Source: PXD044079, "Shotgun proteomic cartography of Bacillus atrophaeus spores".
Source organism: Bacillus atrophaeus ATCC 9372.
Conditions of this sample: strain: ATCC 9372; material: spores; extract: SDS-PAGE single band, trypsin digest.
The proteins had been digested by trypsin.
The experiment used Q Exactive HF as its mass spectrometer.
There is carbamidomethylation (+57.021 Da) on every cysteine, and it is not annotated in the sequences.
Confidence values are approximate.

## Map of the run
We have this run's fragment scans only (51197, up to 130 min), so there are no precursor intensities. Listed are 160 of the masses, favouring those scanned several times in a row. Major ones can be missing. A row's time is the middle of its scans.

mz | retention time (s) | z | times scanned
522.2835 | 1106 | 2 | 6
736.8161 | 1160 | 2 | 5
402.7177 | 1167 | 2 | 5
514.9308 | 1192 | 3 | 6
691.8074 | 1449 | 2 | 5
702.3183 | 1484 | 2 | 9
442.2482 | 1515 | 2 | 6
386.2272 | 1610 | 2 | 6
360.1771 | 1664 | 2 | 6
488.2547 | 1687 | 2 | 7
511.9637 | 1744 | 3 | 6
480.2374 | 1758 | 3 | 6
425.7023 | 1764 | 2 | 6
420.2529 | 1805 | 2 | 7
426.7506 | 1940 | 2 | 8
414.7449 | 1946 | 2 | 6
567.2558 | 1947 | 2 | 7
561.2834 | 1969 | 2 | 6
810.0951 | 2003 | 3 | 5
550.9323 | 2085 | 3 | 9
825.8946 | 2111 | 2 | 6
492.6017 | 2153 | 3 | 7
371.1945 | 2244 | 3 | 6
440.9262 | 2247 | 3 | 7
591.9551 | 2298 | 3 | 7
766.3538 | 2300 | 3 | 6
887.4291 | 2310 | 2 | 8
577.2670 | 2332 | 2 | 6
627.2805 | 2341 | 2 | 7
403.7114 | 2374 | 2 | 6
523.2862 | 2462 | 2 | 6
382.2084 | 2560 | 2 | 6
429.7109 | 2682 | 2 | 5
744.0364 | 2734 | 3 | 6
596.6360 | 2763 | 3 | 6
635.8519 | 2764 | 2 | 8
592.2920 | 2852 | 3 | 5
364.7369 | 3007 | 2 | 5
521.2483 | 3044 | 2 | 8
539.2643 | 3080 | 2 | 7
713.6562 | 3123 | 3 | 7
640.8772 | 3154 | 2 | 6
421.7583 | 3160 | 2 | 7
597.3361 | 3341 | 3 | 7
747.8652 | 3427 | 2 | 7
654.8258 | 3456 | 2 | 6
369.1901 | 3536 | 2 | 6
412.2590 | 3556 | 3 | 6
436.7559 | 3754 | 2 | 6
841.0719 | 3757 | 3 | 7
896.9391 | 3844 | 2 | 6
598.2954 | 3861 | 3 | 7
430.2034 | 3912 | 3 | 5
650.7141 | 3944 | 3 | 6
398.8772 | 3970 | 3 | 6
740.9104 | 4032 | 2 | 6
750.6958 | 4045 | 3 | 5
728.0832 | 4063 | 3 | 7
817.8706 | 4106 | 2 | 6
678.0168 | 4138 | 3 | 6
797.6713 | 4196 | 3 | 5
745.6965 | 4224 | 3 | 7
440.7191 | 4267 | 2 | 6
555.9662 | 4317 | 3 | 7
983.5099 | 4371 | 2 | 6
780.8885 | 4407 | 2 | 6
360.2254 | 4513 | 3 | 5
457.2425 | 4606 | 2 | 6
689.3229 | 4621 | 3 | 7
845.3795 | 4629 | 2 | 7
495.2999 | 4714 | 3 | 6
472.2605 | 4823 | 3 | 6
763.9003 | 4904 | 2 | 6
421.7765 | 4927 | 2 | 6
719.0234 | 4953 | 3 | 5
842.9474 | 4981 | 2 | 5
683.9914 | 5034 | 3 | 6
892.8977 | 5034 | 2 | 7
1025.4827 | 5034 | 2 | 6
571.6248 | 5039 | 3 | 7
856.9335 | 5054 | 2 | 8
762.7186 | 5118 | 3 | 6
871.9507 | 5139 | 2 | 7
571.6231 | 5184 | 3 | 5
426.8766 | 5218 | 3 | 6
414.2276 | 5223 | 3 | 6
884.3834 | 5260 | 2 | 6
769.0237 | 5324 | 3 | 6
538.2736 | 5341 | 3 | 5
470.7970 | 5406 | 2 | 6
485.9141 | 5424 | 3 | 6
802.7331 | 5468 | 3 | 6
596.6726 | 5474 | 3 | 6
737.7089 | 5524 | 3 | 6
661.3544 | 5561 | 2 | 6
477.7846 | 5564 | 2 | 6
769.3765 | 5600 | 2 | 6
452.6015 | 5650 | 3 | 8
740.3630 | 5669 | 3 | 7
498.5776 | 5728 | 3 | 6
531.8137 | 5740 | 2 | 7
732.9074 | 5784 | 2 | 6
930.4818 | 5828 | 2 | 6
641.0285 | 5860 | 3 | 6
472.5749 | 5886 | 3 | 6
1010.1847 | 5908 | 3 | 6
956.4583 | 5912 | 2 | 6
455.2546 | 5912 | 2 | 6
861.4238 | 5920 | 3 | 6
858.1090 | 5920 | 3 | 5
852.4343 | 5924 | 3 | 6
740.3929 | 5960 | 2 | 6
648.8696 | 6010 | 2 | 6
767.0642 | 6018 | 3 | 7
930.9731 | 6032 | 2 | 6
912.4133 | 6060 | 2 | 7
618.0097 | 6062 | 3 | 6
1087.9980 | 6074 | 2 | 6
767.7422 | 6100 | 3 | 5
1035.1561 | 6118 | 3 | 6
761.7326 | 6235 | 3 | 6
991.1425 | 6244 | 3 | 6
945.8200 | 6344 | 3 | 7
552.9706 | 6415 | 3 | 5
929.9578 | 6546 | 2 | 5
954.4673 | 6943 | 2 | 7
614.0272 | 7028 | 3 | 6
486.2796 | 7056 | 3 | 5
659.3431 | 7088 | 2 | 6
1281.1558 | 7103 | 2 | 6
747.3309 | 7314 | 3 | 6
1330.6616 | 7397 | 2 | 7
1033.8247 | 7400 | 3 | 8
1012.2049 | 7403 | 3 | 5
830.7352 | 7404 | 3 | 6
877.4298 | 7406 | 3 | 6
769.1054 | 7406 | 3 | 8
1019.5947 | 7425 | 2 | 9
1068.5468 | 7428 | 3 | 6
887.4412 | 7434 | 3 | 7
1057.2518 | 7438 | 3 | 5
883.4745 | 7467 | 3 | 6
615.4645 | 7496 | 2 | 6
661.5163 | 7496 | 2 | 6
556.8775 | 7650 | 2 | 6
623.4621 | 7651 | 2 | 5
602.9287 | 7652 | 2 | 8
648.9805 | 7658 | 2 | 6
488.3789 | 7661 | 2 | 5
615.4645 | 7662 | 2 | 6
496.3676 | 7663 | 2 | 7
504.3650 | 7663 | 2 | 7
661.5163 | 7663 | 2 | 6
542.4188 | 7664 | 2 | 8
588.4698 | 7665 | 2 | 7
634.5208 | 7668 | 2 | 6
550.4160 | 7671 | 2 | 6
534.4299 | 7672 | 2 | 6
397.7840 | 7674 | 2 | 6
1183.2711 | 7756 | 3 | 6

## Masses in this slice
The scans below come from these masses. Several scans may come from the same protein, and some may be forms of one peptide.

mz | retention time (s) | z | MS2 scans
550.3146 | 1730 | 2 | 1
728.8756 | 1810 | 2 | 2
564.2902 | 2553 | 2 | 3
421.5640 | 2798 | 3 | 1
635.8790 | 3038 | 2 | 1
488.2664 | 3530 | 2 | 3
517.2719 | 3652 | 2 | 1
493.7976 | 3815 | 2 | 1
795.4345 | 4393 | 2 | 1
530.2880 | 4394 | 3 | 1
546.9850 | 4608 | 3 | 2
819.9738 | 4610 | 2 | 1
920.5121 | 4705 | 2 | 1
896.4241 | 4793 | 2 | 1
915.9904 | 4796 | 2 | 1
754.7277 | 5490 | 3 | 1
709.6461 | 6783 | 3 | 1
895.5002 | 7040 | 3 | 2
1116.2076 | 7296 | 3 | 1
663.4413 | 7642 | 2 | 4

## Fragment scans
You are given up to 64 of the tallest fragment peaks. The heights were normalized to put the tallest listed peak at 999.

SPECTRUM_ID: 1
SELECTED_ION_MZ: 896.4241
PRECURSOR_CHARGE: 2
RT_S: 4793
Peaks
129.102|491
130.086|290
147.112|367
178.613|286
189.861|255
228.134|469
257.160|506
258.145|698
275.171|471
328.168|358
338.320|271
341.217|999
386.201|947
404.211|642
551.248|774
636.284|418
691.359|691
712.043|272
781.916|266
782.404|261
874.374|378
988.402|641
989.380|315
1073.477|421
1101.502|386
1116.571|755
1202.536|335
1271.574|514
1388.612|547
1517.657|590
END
Possible sequences:
  M[+15.9949]LICCPT[-18.0106]NITSVEQK (45%)
Source protein: Cell shape-determining protein MreB (mreB, A0ABN3ZDS0), if the peptide is right
Interpreted peaks: 129.10 -> y1-H2O, 130.09 -> y1-NH3, 147.11 -> y1, 228.13 -> internal NI, 257.16 -> y2-H2O, 258.15 -> y2-NH3, 275.17 -> y2, 386.20 -> y3-H2O, 404.21 -> y3, 691.36 -> y6, 874.37 -> b7, 988.40 -> b8, 1101.50 -> b9, 1202.54 -> b10, 1271.57 -> b11-H2O, 1388.61 -> b12, 1517.66 -> b13

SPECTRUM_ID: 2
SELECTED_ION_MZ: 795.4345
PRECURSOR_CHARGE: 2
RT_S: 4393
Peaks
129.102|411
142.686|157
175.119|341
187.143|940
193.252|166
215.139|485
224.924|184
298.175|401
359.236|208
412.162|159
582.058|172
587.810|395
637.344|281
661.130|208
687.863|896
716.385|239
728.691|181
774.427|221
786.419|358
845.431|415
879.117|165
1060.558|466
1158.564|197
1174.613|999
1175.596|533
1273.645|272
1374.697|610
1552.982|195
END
Possible sequences:
  TITVNSKEVEEALR selected as M+1 (99%)
Source protein: Cell shape-determining protein MreB (mreB, A0ABN3ZDS0)
Interpreted peaks: 175.12 -> y1, 187.14 -> a2, 215.14 -> b2, 298.18 -> b3-H2O, 359.24 -> y3, 587.81 -> y10²⁺, 637.34 -> y11²⁺, 687.86 -> y12²⁺, 716.39 -> y6, 786.42 -> precursor-NH3²⁺, 845.43 -> y7, 1060.56 -> y9, 1174.61 -> y10, 1374.70 -> y12

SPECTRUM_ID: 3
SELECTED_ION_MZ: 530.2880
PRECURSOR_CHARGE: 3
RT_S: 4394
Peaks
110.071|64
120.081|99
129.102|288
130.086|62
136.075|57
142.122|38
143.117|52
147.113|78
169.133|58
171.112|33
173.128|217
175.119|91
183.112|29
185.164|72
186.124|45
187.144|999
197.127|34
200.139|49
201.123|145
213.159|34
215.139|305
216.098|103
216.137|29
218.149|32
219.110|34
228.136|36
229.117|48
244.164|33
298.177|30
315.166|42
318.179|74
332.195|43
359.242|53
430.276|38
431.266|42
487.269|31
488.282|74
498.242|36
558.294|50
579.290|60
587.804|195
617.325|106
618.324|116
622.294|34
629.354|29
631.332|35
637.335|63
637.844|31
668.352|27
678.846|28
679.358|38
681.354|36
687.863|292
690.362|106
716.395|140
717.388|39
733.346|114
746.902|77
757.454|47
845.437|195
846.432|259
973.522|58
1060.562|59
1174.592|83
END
Possible sequences:
  TITVNSKEVEEALR (99%)
Source protein: Cell shape-determining protein MreB (mreB, A0ABN3ZDS0)
Interpreted peaks: 173.13 -> internal TV-CO, 175.12 -> y1, 183.11 -> internal TV-H2O, 187.14 -> a2, 197.13 -> b2-H2O, 201.12 -> internal TV, 215.14 -> b2, 229.12 -> internal EV, 298.18 -> b3-H2O, 315.17 -> internal TVN, 359.24 -> y3, 487.27 -> y8²⁺, 488.28 -> y4, 579.29 -> y10-NH3²⁺, 587.80 -> y10²⁺, 617.33 -> y5, 637.34 -> y11²⁺, 679.36 -> y12-NH3²⁺, 687.86 -> y12²⁺, 716.40 -> y6, 845.44 -> y7, 973.52 -> y8, 1060.56 -> y9, 1174.59 -> y10

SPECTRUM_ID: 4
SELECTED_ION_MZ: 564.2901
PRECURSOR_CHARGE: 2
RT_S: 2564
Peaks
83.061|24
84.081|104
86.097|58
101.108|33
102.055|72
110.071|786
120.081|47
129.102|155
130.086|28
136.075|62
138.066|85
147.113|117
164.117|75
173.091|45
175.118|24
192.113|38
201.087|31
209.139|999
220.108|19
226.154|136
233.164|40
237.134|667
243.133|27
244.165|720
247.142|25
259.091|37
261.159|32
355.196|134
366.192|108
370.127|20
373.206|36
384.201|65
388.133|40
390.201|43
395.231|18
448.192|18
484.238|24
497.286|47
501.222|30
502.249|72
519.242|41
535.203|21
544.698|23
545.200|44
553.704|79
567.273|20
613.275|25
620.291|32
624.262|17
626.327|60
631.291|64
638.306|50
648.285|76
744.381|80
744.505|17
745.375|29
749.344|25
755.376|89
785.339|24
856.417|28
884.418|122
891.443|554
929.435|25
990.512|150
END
Possible sequences:
  HVFLEEEPK (99%)
Source protein: Cell shape-determining protein MreB (mreB, A0ABN3ZDS0)
Interpreted peaks: 84.08 -> immonium K-NH3, 86.10 -> immonium L/I, 101.11 -> immonium K, 102.06 -> immonium E, 110.07 -> immonium H, 120.08 -> immonium F, 129.10 -> y1-H2O, 130.09 -> y1-NH3, 147.11 -> y1, 209.14 -> a2, 226.15 -> y2-H2O, 233.16 -> internal FL-CO, 237.13 -> b2, 243.13 -> internal LE, 244.17 -> y2, 247.14 -> internal VF, 259.09 -> internal EE, 261.16 -> internal FL, 355.20 -> y3-H2O, 366.19 -> b3-H2O, 370.13 -> internal EEE-H2O, 373.21 -> y3, 384.20 -> b3, 388.13 -> internal EEE, 390.20 -> internal FLE, 484.24 -> y4-H2O, 497.29 -> b4, 502.25 -> y4, 519.24 -> internal FLEE, 613.28 -> y5-H2O, 626.33 -> b5, 631.29 -> y5, 744.38 -> y6, 755.38 -> b6, 856.42 -> a7, 884.42 -> b7, 891.44 -> y7, 990.51 -> y8

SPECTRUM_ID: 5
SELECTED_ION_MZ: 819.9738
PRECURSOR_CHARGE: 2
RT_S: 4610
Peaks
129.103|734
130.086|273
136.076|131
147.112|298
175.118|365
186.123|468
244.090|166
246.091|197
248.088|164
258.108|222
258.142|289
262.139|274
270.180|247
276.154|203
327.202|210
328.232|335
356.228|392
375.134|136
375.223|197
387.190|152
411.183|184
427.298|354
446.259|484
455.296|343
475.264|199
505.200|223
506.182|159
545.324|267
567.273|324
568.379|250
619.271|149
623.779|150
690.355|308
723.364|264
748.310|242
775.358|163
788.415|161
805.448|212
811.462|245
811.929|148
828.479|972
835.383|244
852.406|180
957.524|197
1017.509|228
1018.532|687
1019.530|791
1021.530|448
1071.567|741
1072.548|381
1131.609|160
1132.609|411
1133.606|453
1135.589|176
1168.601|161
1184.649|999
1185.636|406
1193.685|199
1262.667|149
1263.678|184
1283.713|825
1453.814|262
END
Possible sequences:
  GKGIVLNEPSVVALDK (99%)
Source protein: Cell shape-determining protein MreB (mreB, A0ABN3ZDS0)
Interpreted peaks: 129.10 -> y1-H2O, 130.09 -> y1-NH3, 147.11 -> y1, 186.12 -> b2, 262.14 -> y2, 270.18 -> internal GIV, 327.20 -> internal VLN, 328.23 -> a4, 356.23 -> b4, 375.22 -> y3, 427.30 -> a5, 446.26 -> y4, 455.30 -> b5, 545.32 -> y5, 568.38 -> b6, 811.46 -> b8, 828.48 -> y8, 957.52 -> y9, 1071.57 -> y10, 1184.65 -> y11, 1193.69 -> b12, 1283.71 -> y12, 1453.81 -> y14

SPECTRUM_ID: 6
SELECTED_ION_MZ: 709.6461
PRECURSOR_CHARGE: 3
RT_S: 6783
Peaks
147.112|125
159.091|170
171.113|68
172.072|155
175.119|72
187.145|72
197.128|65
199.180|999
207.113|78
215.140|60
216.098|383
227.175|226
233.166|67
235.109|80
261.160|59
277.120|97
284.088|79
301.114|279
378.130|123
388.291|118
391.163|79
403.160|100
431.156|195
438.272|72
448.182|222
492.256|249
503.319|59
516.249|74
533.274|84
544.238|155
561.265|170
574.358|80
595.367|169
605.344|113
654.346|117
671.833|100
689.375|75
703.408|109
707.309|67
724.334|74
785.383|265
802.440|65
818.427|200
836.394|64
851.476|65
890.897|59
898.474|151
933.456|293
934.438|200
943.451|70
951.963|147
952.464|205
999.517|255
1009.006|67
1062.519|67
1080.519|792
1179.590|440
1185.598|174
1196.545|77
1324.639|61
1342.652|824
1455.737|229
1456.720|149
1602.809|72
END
Possible sequences:
  TNMSFDDMWTIMTDYKK (99%)
Source protein: Polyisoprenyl-teichoic acid--peptidoglycan teichoic acid transferase TagU (tagU, A0ABM5M1T4)
Interpreted peaks: 147.11 -> y1, 159.09 -> immonium W, 216.10 -> b2, 438.27 -> y3, 654.35 -> y5, 785.38 -> y6, 890.90 -> y14²⁺, 898.47 -> y7, 999.52 -> y8, 1185.60 -> y9
Probably co-isolated: IIGNEFIYVFDDEADKLK [z=3] - 227.18 -> b2, 388.29 -> y3, 503.32 -> y4, 574.36 -> y5, 818.43 -> y7, 933.46 -> y8, 1080.52 -> y9, 1179.59 -> y10, 1342.65 -> y11, 1455.74 -> y12, 1602.81 -> y13

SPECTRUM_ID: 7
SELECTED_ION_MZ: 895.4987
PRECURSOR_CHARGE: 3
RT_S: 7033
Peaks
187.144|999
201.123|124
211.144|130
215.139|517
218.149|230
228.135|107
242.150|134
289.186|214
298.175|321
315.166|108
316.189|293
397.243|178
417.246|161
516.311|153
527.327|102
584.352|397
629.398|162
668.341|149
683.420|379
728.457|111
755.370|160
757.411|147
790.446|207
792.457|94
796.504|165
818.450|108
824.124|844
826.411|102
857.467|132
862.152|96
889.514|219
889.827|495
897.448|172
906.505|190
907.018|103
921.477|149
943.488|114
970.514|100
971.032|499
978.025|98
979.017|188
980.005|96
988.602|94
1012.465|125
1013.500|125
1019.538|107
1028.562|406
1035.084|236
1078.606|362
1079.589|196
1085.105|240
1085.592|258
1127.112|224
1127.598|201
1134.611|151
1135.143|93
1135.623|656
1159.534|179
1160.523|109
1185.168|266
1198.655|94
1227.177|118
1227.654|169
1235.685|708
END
Against scan 3, the neutral mass is about 1095.63 Da heavier. The peaks in common include scan 3's b2. Shifted by that mass, divided by the ion's charge: that scan's y8²⁺ to 1035.08 (y19²⁺ here), y10²⁺ to 1135.62 (y21²⁺ here), y11²⁺ to 1185.17 (y22²⁺ here), y12²⁺ to 1235.69 (y23²⁺ here).
Possible sequences:
  TITVNSKEVEEALRESVAVIVQAAK (99%)
Source protein: Cell shape-determining protein MreB (mreB, A0ABN3ZDS0)
Interpreted peaks: 187.14 -> a2, 201.12 -> y2-NH3, 215.14 -> b2, 218.15 -> y2, 228.14 -> internal VQ, 289.19 -> y3, 298.18 -> b3-H2O, 315.17 -> internal TVN, 316.19 -> b3, 397.24 -> b4-H2O, 417.25 -> y4, 516.31 -> y5, 629.40 -> y6, 683.42 -> y13-H2O²⁺, 728.46 -> y7, 792.46 -> y15²⁺, 824.12 -> y23³⁺, 889.83 -> precursor-NH3³⁺, 906.51 -> y17²⁺, 943.49 -> b17²⁺, 970.51 -> b18-NH3²⁺, 971.03 -> y18²⁺, 979.02 -> b18²⁺, 1019.54 -> b19-H2O²⁺, 1028.56 -> b19²⁺, 1035.08 -> y19²⁺, 1078.61 -> y20²⁺, 1085.11 -> b20²⁺, 1127.11 -> y21-NH3²⁺, 1134.61 -> b21²⁺, 1135.62 -> y21²⁺, 1185.17 -> y22²⁺, 1198.66 -> b22²⁺, 1227.18 -> y23-NH3²⁺, 1235.69 -> y23²⁺

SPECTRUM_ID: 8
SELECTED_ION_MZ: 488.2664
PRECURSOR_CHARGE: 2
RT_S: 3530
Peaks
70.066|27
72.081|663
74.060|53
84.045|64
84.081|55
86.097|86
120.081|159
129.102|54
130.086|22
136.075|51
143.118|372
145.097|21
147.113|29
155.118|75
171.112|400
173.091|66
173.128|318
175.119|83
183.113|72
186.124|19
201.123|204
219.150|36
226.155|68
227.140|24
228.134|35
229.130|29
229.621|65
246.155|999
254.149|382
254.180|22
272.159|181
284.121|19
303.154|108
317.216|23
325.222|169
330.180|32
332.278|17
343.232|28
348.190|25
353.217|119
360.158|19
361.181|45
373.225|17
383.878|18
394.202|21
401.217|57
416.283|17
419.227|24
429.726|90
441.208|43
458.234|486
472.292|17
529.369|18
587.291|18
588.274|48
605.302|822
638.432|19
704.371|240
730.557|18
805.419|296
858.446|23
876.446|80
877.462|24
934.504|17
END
Possible sequences:
  VATVFPDAR (99%)
Source protein: Cell shape-determining protein MreB (mreB, A0ABN3ZDS0)
Interpreted peaks: 70.07 -> immonium P, 72.08 -> immonium V, 74.06 -> immonium T, 120.08 -> immonium F, 143.12 -> a2, 145.10 -> internal AT-CO, 171.11 -> b2, 173.09 -> internal AT, 173.13 -> internal TV-CO, 175.12 -> y1, 183.11 -> internal TV-H2O, 201.12 -> internal TV, 229.13 -> y2-NH3, 229.62 -> y4²⁺, 246.16 -> y2, 254.15 -> b3-H2O, 272.16 -> b3, 284.12 -> internal PDA, 303.15 -> y5²⁺, 330.18 -> internal TVF-H2O, 348.19 -> internal TVF, 353.22 -> b4-H2O, 361.18 -> y3, 419.23 -> internal ATVF, 429.73 -> y8-H2O²⁺, 441.21 -> y4-NH3, 458.23 -> y4, 587.29 -> y5-H2O, 588.27 -> y5-NH3, 605.30 -> y5, 704.37 -> y6, 805.42 -> y7, 858.45 -> y8-H2O, 876.45 -> y8

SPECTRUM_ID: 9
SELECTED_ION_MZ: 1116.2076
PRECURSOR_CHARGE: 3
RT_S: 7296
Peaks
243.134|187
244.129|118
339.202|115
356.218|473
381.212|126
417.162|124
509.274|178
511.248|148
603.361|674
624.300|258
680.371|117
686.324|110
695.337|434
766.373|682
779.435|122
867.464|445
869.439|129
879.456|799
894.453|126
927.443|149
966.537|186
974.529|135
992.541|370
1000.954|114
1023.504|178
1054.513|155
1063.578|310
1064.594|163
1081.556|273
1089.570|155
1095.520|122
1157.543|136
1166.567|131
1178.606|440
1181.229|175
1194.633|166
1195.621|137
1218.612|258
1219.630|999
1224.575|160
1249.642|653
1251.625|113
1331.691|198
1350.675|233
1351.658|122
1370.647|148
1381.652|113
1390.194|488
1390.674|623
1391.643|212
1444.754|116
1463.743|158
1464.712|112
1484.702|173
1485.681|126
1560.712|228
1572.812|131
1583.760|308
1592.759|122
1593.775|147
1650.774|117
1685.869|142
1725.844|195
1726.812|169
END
Possible sequences:
  INHSYAYGGTQMAADTVEELLDVPVDYFVK selected as M+1 (60%)
Source protein: Polyisoprenyl-teichoic acid--peptidoglycan teichoic acid transferase TagU (tagU, A0ABM5M1T4), if the peptide is right
Interpreted peaks: 686.32 -> b6, 867.46 -> y7, 966.54 -> y8, 1081.56 -> y9, 1194.63 -> y10

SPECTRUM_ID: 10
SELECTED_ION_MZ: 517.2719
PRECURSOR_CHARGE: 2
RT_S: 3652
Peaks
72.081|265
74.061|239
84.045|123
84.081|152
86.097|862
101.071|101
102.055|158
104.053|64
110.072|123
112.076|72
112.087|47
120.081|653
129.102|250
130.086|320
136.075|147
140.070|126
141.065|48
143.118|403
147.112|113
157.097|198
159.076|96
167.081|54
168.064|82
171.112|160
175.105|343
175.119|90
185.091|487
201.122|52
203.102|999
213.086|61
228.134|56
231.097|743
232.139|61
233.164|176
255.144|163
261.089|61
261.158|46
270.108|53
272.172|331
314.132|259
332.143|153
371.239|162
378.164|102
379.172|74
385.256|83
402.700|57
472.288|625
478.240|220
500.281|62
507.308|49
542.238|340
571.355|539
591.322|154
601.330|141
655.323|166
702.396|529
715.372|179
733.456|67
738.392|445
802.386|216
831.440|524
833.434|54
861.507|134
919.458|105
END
Possible sequences:
  TTEMVSIPR (99%)
Source protein: Polyisoprenyl-teichoic acid--peptidoglycan teichoic acid transferase TagU (tagU, A0ABM5M1T4)
Interpreted peaks: 72.08 -> immonium V, 74.06 -> a1, 84.05 -> immonium E-H2O, 86.10 -> immonium L/I, 102.06 -> immonium E, 104.05 -> immonium M, 112.09 -> immonium R-NH3, 175.11 -> a2, 175.12 -> y1, 185.09 -> b2-H2O, 201.12 -> internal SI, 203.10 -> b2, 213.09 -> internal TE-H2O, 228.13 -> y4-NH3²⁺, 231.10 -> internal TE, 255.14 -> y2-NH3, 261.09 -> internal EM, 272.17 -> y2, 314.13 -> b3-H2O, 332.14 -> b3, 385.26 -> y3, 472.29 -> y4, 571.36 -> y5, 702.40 -> y6, 831.44 -> y7
Probably co-isolated: LGFNTEPVR [z=2] - 171.11 -> b2, 371.24 -> y3, 500.28 -> y4, 601.33 -> y5, 715.37 -> y6, 919.46 -> y8

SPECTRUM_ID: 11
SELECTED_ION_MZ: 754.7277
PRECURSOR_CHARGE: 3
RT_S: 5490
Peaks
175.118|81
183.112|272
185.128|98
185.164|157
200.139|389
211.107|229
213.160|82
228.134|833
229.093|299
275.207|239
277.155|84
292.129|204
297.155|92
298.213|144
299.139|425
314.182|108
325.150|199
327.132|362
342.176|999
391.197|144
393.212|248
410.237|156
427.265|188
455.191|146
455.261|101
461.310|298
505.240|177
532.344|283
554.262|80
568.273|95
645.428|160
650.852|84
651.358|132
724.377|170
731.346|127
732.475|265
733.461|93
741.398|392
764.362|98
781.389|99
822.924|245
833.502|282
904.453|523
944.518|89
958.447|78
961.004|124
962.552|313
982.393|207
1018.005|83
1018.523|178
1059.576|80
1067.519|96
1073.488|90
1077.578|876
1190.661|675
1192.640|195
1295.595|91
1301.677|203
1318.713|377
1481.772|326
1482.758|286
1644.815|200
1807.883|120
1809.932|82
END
Possible sequences:
  INNIYYYQLDETSLASVKK (99%)
Source protein: Polyisoprenyl-teichoic acid--peptidoglycan teichoic acid transferase TagU (tagU, A0ABM5M1T4)
Interpreted peaks: 185.13 -> internal LA, 200.14 -> a2, 211.11 -> b2-NH3, 228.13 -> b2, 229.09 -> internal NN, 275.21 -> y2, 277.16 -> internal IY, 292.13 -> internal YQ, 299.14 -> internal YY-CO, 314.18 -> a3, 325.15 -> b3-NH3, 327.13 -> internal YY, 342.18 -> b3, 391.20 -> internal NIY, 427.27 -> a4, 455.19 -> internal YYQ, 455.26 -> b4, 461.31 -> y4, 505.24 -> internal NNIY, 532.34 -> y5, 554.26 -> internal NIYY, 568.27 -> internal YYQL, 645.43 -> y6, 650.85 -> y12-H2O²⁺, 651.36 -> y12-NH3²⁺, 732.48 -> y7, 741.40 -> y13²⁺, 764.36 -> b6-NH3, 781.39 -> b6, 822.92 -> y14²⁺, 833.50 -> y8, 904.45 -> y15²⁺, 961.00 -> y16²⁺, 962.55 -> y9, 1018.01 -> y17²⁺, 1059.58 -> y10-H2O, 1077.58 -> y10, 1190.66 -> y11, 1301.68 -> y12-NH3, 1318.71 -> y12, 1481.77 -> y13, 1644.82 -> y14, 1807.88 -> y15

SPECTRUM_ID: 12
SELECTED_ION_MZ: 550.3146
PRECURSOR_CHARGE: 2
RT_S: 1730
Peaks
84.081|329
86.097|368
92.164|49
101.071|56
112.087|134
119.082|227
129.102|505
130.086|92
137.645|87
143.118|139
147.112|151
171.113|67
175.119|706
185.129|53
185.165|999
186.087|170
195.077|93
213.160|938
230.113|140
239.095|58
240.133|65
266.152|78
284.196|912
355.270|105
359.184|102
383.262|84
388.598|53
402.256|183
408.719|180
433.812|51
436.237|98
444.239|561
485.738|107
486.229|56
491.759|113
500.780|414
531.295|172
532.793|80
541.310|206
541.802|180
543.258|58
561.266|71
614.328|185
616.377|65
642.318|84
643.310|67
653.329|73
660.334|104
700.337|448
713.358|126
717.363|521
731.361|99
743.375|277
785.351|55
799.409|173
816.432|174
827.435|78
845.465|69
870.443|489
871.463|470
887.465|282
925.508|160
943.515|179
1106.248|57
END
Possible sequences:
  VLAVGEEARR (99%)
Source protein: Cell shape-determining protein MreB (mreB, A0ABN3ZDS0)
Interpreted peaks: 86.10 -> immonium L/I, 112.09 -> immonium R-NH3, 143.12 -> internal AV-CO, 171.11 -> internal AV, 175.12 -> y1, 185.13 -> internal LA, 185.17 -> a2, 213.16 -> b2, 284.20 -> b3, 355.27 -> a4, 359.18 -> y6²⁺, 383.26 -> b4, 402.26 -> y3, 408.72 -> y7²⁺, 444.24 -> y8²⁺, 486.23 -> internal EEAR, 500.78 -> y9²⁺, 531.30 -> y4, 541.31 -> precursor-H2O²⁺, 541.80 -> precursor-NH3²⁺, 643.31 -> y5-NH3, 660.33 -> y5, 700.34 -> y6-NH3, 717.36 -> y6, 799.41 -> y7-NH3, 816.43 -> y7, 870.44 -> y8-NH3, 887.47 -> y8, 925.51 -> b9

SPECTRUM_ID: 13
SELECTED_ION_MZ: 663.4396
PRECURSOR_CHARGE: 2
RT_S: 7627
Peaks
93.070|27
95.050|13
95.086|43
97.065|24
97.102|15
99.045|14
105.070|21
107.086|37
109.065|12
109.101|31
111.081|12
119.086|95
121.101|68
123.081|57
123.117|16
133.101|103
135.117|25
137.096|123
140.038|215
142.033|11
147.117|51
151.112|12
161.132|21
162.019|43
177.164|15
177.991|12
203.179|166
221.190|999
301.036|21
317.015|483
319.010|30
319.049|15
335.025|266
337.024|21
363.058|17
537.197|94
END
Possible sequences: unassigned

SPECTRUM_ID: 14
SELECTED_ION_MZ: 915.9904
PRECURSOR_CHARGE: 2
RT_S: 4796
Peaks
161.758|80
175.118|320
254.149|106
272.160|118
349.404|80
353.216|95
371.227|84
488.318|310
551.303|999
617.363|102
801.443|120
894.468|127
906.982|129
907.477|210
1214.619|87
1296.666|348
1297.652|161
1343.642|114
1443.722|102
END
Possible sequences:
  VATVFPDARQEEISIR (90%)
Source protein: Cell shape-determining protein MreB (mreB, A0ABN3ZDS0)
Interpreted peaks: 175.12 -> y1, 254.15 -> b3-H2O, 272.16 -> b3, 353.22 -> b4-H2O, 371.23 -> b4, 488.32 -> y4, 551.30 -> y9²⁺, 617.36 -> y5, 906.98 -> precursor-H2O²⁺, 907.48 -> precursor-NH3²⁺, 1214.62 -> b11, 1296.67 -> y11-NH3, 1343.64 -> b12, 1443.72 -> y12-NH3

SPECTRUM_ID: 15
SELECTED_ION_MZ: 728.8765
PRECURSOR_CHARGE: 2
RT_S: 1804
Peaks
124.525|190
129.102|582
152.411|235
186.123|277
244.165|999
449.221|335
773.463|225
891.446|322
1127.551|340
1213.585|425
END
Relative to scan 4, the neutral mass is about 329.17 Da heavier. The peaks in common include scan 4's y2 and y7. Moved by the same mass: scan 4's b7 to 1213.59 (b11 here).
Possible sequences:
  SGGKHVFLEEEPK (90%)
Source protein: Cell shape-determining protein MreB (mreB, A0ABN3ZDS0)
Interpreted peaks: 129.10 -> y1-H2O, 186.12 -> internal GK, 244.17 -> y2, 449.22 -> b5-H2O, 891.45 -> y7, 1127.55 -> y9, 1213.59 -> b11

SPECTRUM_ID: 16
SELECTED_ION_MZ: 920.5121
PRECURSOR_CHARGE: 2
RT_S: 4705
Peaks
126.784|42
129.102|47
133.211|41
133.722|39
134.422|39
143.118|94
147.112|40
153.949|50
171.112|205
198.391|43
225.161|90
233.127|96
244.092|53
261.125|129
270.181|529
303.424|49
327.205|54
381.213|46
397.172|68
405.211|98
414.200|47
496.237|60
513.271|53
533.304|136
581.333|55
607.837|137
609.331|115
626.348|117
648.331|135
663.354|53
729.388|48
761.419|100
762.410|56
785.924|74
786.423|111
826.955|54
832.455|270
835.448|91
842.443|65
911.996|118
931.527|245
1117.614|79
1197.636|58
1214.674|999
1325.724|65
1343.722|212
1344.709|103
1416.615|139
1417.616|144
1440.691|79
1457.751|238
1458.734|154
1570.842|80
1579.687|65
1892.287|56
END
Possible sequences:
  GIVLNEPSVVALDKNSGK (99%)
Source protein: Cell shape-determining protein MreB (mreB, A0ABN3ZDS0)
Interpreted peaks: 129.10 -> y1-H2O, 143.12 -> a2, 147.11 -> y1, 171.11 -> b2, 244.09 -> internal NE, 270.18 -> b3, 327.21 -> internal VLN, 405.21 -> y4, 533.30 -> y5, 607.84 -> y12²⁺, 609.33 -> b6-NH3, 626.35 -> b6, 648.33 -> y6, 663.35 -> y13-H2O²⁺, 729.39 -> y14²⁺, 761.42 -> y7, 785.92 -> y15²⁺, 786.42 -> y15²⁺ iso1, 826.96 -> y16-NH3²⁺, 832.46 -> y8, 835.45 -> y16²⁺, 912.00 -> precursor-NH3²⁺, 931.53 -> y9, 1117.61 -> y11, 1197.64 -> y12-NH3, 1214.67 -> y12, 1325.72 -> y13-H2O, 1343.72 -> y13, 1457.75 -> y14, 1570.84 -> y15

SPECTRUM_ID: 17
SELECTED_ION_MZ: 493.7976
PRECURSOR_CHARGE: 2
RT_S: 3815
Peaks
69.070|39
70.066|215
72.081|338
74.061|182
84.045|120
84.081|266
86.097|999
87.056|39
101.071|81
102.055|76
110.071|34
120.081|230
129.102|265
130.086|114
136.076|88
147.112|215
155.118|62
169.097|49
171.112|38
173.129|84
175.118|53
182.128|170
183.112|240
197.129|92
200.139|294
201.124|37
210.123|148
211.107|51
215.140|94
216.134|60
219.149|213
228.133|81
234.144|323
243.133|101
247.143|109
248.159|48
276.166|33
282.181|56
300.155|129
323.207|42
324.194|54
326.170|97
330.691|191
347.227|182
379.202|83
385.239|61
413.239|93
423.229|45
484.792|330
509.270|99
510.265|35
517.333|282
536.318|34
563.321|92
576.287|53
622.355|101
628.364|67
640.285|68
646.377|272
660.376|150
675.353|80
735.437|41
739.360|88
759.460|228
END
Possible sequences:
  QVIEGIISK (99%)
Source protein: Polyisoprenyl-teichoic acid--peptidoglycan teichoic acid transferase TagU (tagU, A0ABM5M1T4)
Interpreted peaks: 72.08 -> immonium V, 84.05 -> immonium E-H2O, 84.08 -> immonium K-NH3, 86.10 -> immonium L/I, 101.07 -> a1, 102.06 -> immonium E, 129.10 -> y1-H2O, 130.09 -> y1-NH3, 147.11 -> y1, 171.11 -> internal GI, 173.13 -> internal IS-CO, 183.11 -> internal IS-H2O, 200.14 -> a2, 201.12 -> internal IS, 210.12 -> b2-H2O, 211.11 -> b2-NH3, 215.14 -> internal IE-CO, 216.13 -> y2-H2O, 228.13 -> b2, 234.14 -> y2, 243.13 -> internal IE, 300.16 -> internal IEG, 323.21 -> b3-H2O, 324.19 -> b3-NH3, 347.23 -> y3, 413.24 -> internal IEGI, 484.79 -> precursor-H2O²⁺, 509.27 -> b5-H2O, 517.33 -> y5, 622.36 -> b6-H2O, 628.36 -> y6-H2O, 646.38 -> y6, 735.44 -> b7-H2O, 759.46 -> y7

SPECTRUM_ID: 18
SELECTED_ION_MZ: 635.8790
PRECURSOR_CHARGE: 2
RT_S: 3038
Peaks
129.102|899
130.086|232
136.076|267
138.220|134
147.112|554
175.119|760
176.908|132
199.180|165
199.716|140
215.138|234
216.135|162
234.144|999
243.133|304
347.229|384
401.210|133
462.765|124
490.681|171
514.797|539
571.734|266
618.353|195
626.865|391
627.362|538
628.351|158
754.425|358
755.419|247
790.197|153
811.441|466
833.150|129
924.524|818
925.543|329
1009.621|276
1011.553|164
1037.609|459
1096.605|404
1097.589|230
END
Relative to scan 17, the neutral mass is about 284.16 Da heavier. Recurring here: scan 17's y1, y2 and y3.
Possible sequences:
  QRQVIEGIISK (99%)
Source protein: Polyisoprenyl-teichoic acid--peptidoglycan teichoic acid transferase TagU (tagU, A0ABM5M1T4)
Interpreted peaks: 129.10 -> y1-H2O, 130.09 -> y1-NH3, 147.11 -> y1, 215.14 -> internal IE-CO, 216.14 -> y2-H2O, 234.14 -> y2, 243.13 -> internal IE, 347.23 -> y3, 462.77 -> b8²⁺, 626.87 -> precursor-H2O²⁺, 627.36 -> precursor-NH3²⁺, 754.43 -> b6, 811.44 -> b7, 924.52 -> b8, 1037.61 -> b9

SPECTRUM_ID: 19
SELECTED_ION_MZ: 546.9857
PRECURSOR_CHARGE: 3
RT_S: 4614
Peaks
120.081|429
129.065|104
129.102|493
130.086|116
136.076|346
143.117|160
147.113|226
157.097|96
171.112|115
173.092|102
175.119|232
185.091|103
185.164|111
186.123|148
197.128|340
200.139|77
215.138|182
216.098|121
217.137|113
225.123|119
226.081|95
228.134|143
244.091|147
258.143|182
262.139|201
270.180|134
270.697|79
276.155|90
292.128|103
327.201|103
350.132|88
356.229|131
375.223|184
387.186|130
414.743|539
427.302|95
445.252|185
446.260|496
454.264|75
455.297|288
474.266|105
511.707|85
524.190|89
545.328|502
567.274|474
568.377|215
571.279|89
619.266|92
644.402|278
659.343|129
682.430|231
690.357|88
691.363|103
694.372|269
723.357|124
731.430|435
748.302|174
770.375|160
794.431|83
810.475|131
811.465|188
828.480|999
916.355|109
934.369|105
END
The same neutral mass as scan 5, at another charge and at about the same time. Recurring here: that scan's b6, b8, y1, y2, y3, y4, y5 and y8.
Possible sequences:
  GKGIVLNEPSVVALDK (99%)
Source protein: Cell shape-determining protein MreB (mreB, A0ABN3ZDS0)
Interpreted peaks: 129.10 -> y1-H2O, 130.09 -> y1-NH3, 143.12 -> internal GI-CO, 147.11 -> y1, 157.10 -> internal PS-CO, 171.11 -> internal GI, 185.09 -> internal PS, 186.12 -> b2, 200.14 -> internal LN-CO, 216.10 -> internal NE-CO, 226.08 -> internal NE-H2O, 228.13 -> internal LN, 244.09 -> internal NE, 262.14 -> y2, 270.18 -> internal GIV, 327.20 -> internal VLN, 356.23 -> b4, 375.22 -> y3, 414.74 -> y8²⁺, 427.30 -> a5, 446.26 -> y4, 454.26 -> internal PSVVA, 455.30 -> b5, 545.33 -> y5, 568.38 -> b6, 644.40 -> y6, 682.43 -> b7, 731.43 -> y7, 810.48 -> y8-H2O, 811.47 -> b8, 828.48 -> y8

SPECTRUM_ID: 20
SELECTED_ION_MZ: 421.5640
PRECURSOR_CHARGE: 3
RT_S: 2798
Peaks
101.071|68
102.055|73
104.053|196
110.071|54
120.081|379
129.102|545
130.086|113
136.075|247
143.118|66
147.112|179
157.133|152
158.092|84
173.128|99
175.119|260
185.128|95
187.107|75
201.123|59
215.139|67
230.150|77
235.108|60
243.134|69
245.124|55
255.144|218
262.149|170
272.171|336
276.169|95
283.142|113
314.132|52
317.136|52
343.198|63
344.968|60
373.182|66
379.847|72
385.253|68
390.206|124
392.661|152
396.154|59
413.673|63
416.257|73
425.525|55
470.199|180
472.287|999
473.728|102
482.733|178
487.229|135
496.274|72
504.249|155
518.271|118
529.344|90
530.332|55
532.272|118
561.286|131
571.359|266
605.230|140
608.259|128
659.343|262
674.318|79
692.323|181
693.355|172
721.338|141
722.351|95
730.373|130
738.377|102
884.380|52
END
Compared with scan 10, the neutral mass is about 229.14 Da heavier. Shared peaks include scan 10's y1, y2, y3, y4 and y5. Moved by the same mass: that scan's b3 to 561.29 (b5 here).
Possible sequences:
  TKTTEMVSIPR (99%)
Source protein: Polyisoprenyl-teichoic acid--peptidoglycan teichoic acid transferase TagU (tagU, A0ABM5M1T4)
Interpreted peaks: 102.06 -> immonium E, 104.05 -> immonium M, 158.09 -> y1-NH3, 175.12 -> y1, 230.15 -> b2, 255.14 -> y2-NH3, 272.17 -> y2, 385.25 -> y3, 472.29 -> y4, 561.29 -> b5, 571.36 -> y5, 674.32 -> b6-H2O, 692.32 -> b6

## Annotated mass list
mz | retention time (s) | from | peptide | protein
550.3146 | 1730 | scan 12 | VLAVGEEARR | mreB
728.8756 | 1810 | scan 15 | SGGKHVFLEEEPK | mreB
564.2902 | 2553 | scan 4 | HVFLEEEPK | mreB
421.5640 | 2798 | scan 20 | TKTTEMVSIPR | tagU
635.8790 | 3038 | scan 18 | QRQVIEGIISK | tagU
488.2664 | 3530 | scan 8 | VATVFPDAR | mreB
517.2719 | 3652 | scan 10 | TTEMVSIPR | tagU
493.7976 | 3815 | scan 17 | QVIEGIISK | tagU
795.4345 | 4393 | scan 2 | TITVNSKEVEEALR selected as M+1 | mreB
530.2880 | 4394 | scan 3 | TITVNSKEVEEALR | mreB
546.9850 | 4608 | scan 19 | GKGIVLNEPSVVALDK | mreB
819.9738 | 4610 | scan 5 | GKGIVLNEPSVVALDK | mreB
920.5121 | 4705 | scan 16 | GIVLNEPSVVALDKNSGK | mreB
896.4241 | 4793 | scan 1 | M[+15.9949]LICCPT[-18.0106]NITSVEQK (only a guess) | mreB, if the peptide is right
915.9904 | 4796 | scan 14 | VATVFPDARQEEISIR | mreB
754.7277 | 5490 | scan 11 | INNIYYYQLDETSLASVKK | tagU
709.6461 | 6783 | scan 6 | TNMSFDDMWTIMTDYKK | tagU
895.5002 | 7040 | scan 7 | TITVNSKEVEEALRESVAVIVQAAK | mreB
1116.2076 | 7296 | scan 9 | INHSYAYGGTQMAADTVEELLDVPVDYFVK selected as M+1 (uncertain) | tagU, if the peptide is right
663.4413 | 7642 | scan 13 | unknown | -

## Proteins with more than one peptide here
- Scans 2, 3, 4, 5, 7, 8, 12, 14, 15, 16 and 19: 9 peptides of Cell shape-determining protein MreB (mreB, A0ABN3ZDS0). These scans cover residues 21-50, 121-133, 210-225 and 236-260 of its 333 residues. Scan 1 may belong here too.
- Scans 6, 10, 11, 17, 18 and 20: 6 peptides of Polyisoprenyl-teichoic acid--peptidoglycan teichoic acid transferase TagU (tagU, A0ABM5M1T4). These scans cover residues 96-106, 214-224, 247-263 and 280-298 of its 305 residues. Scan 9 may belong here too.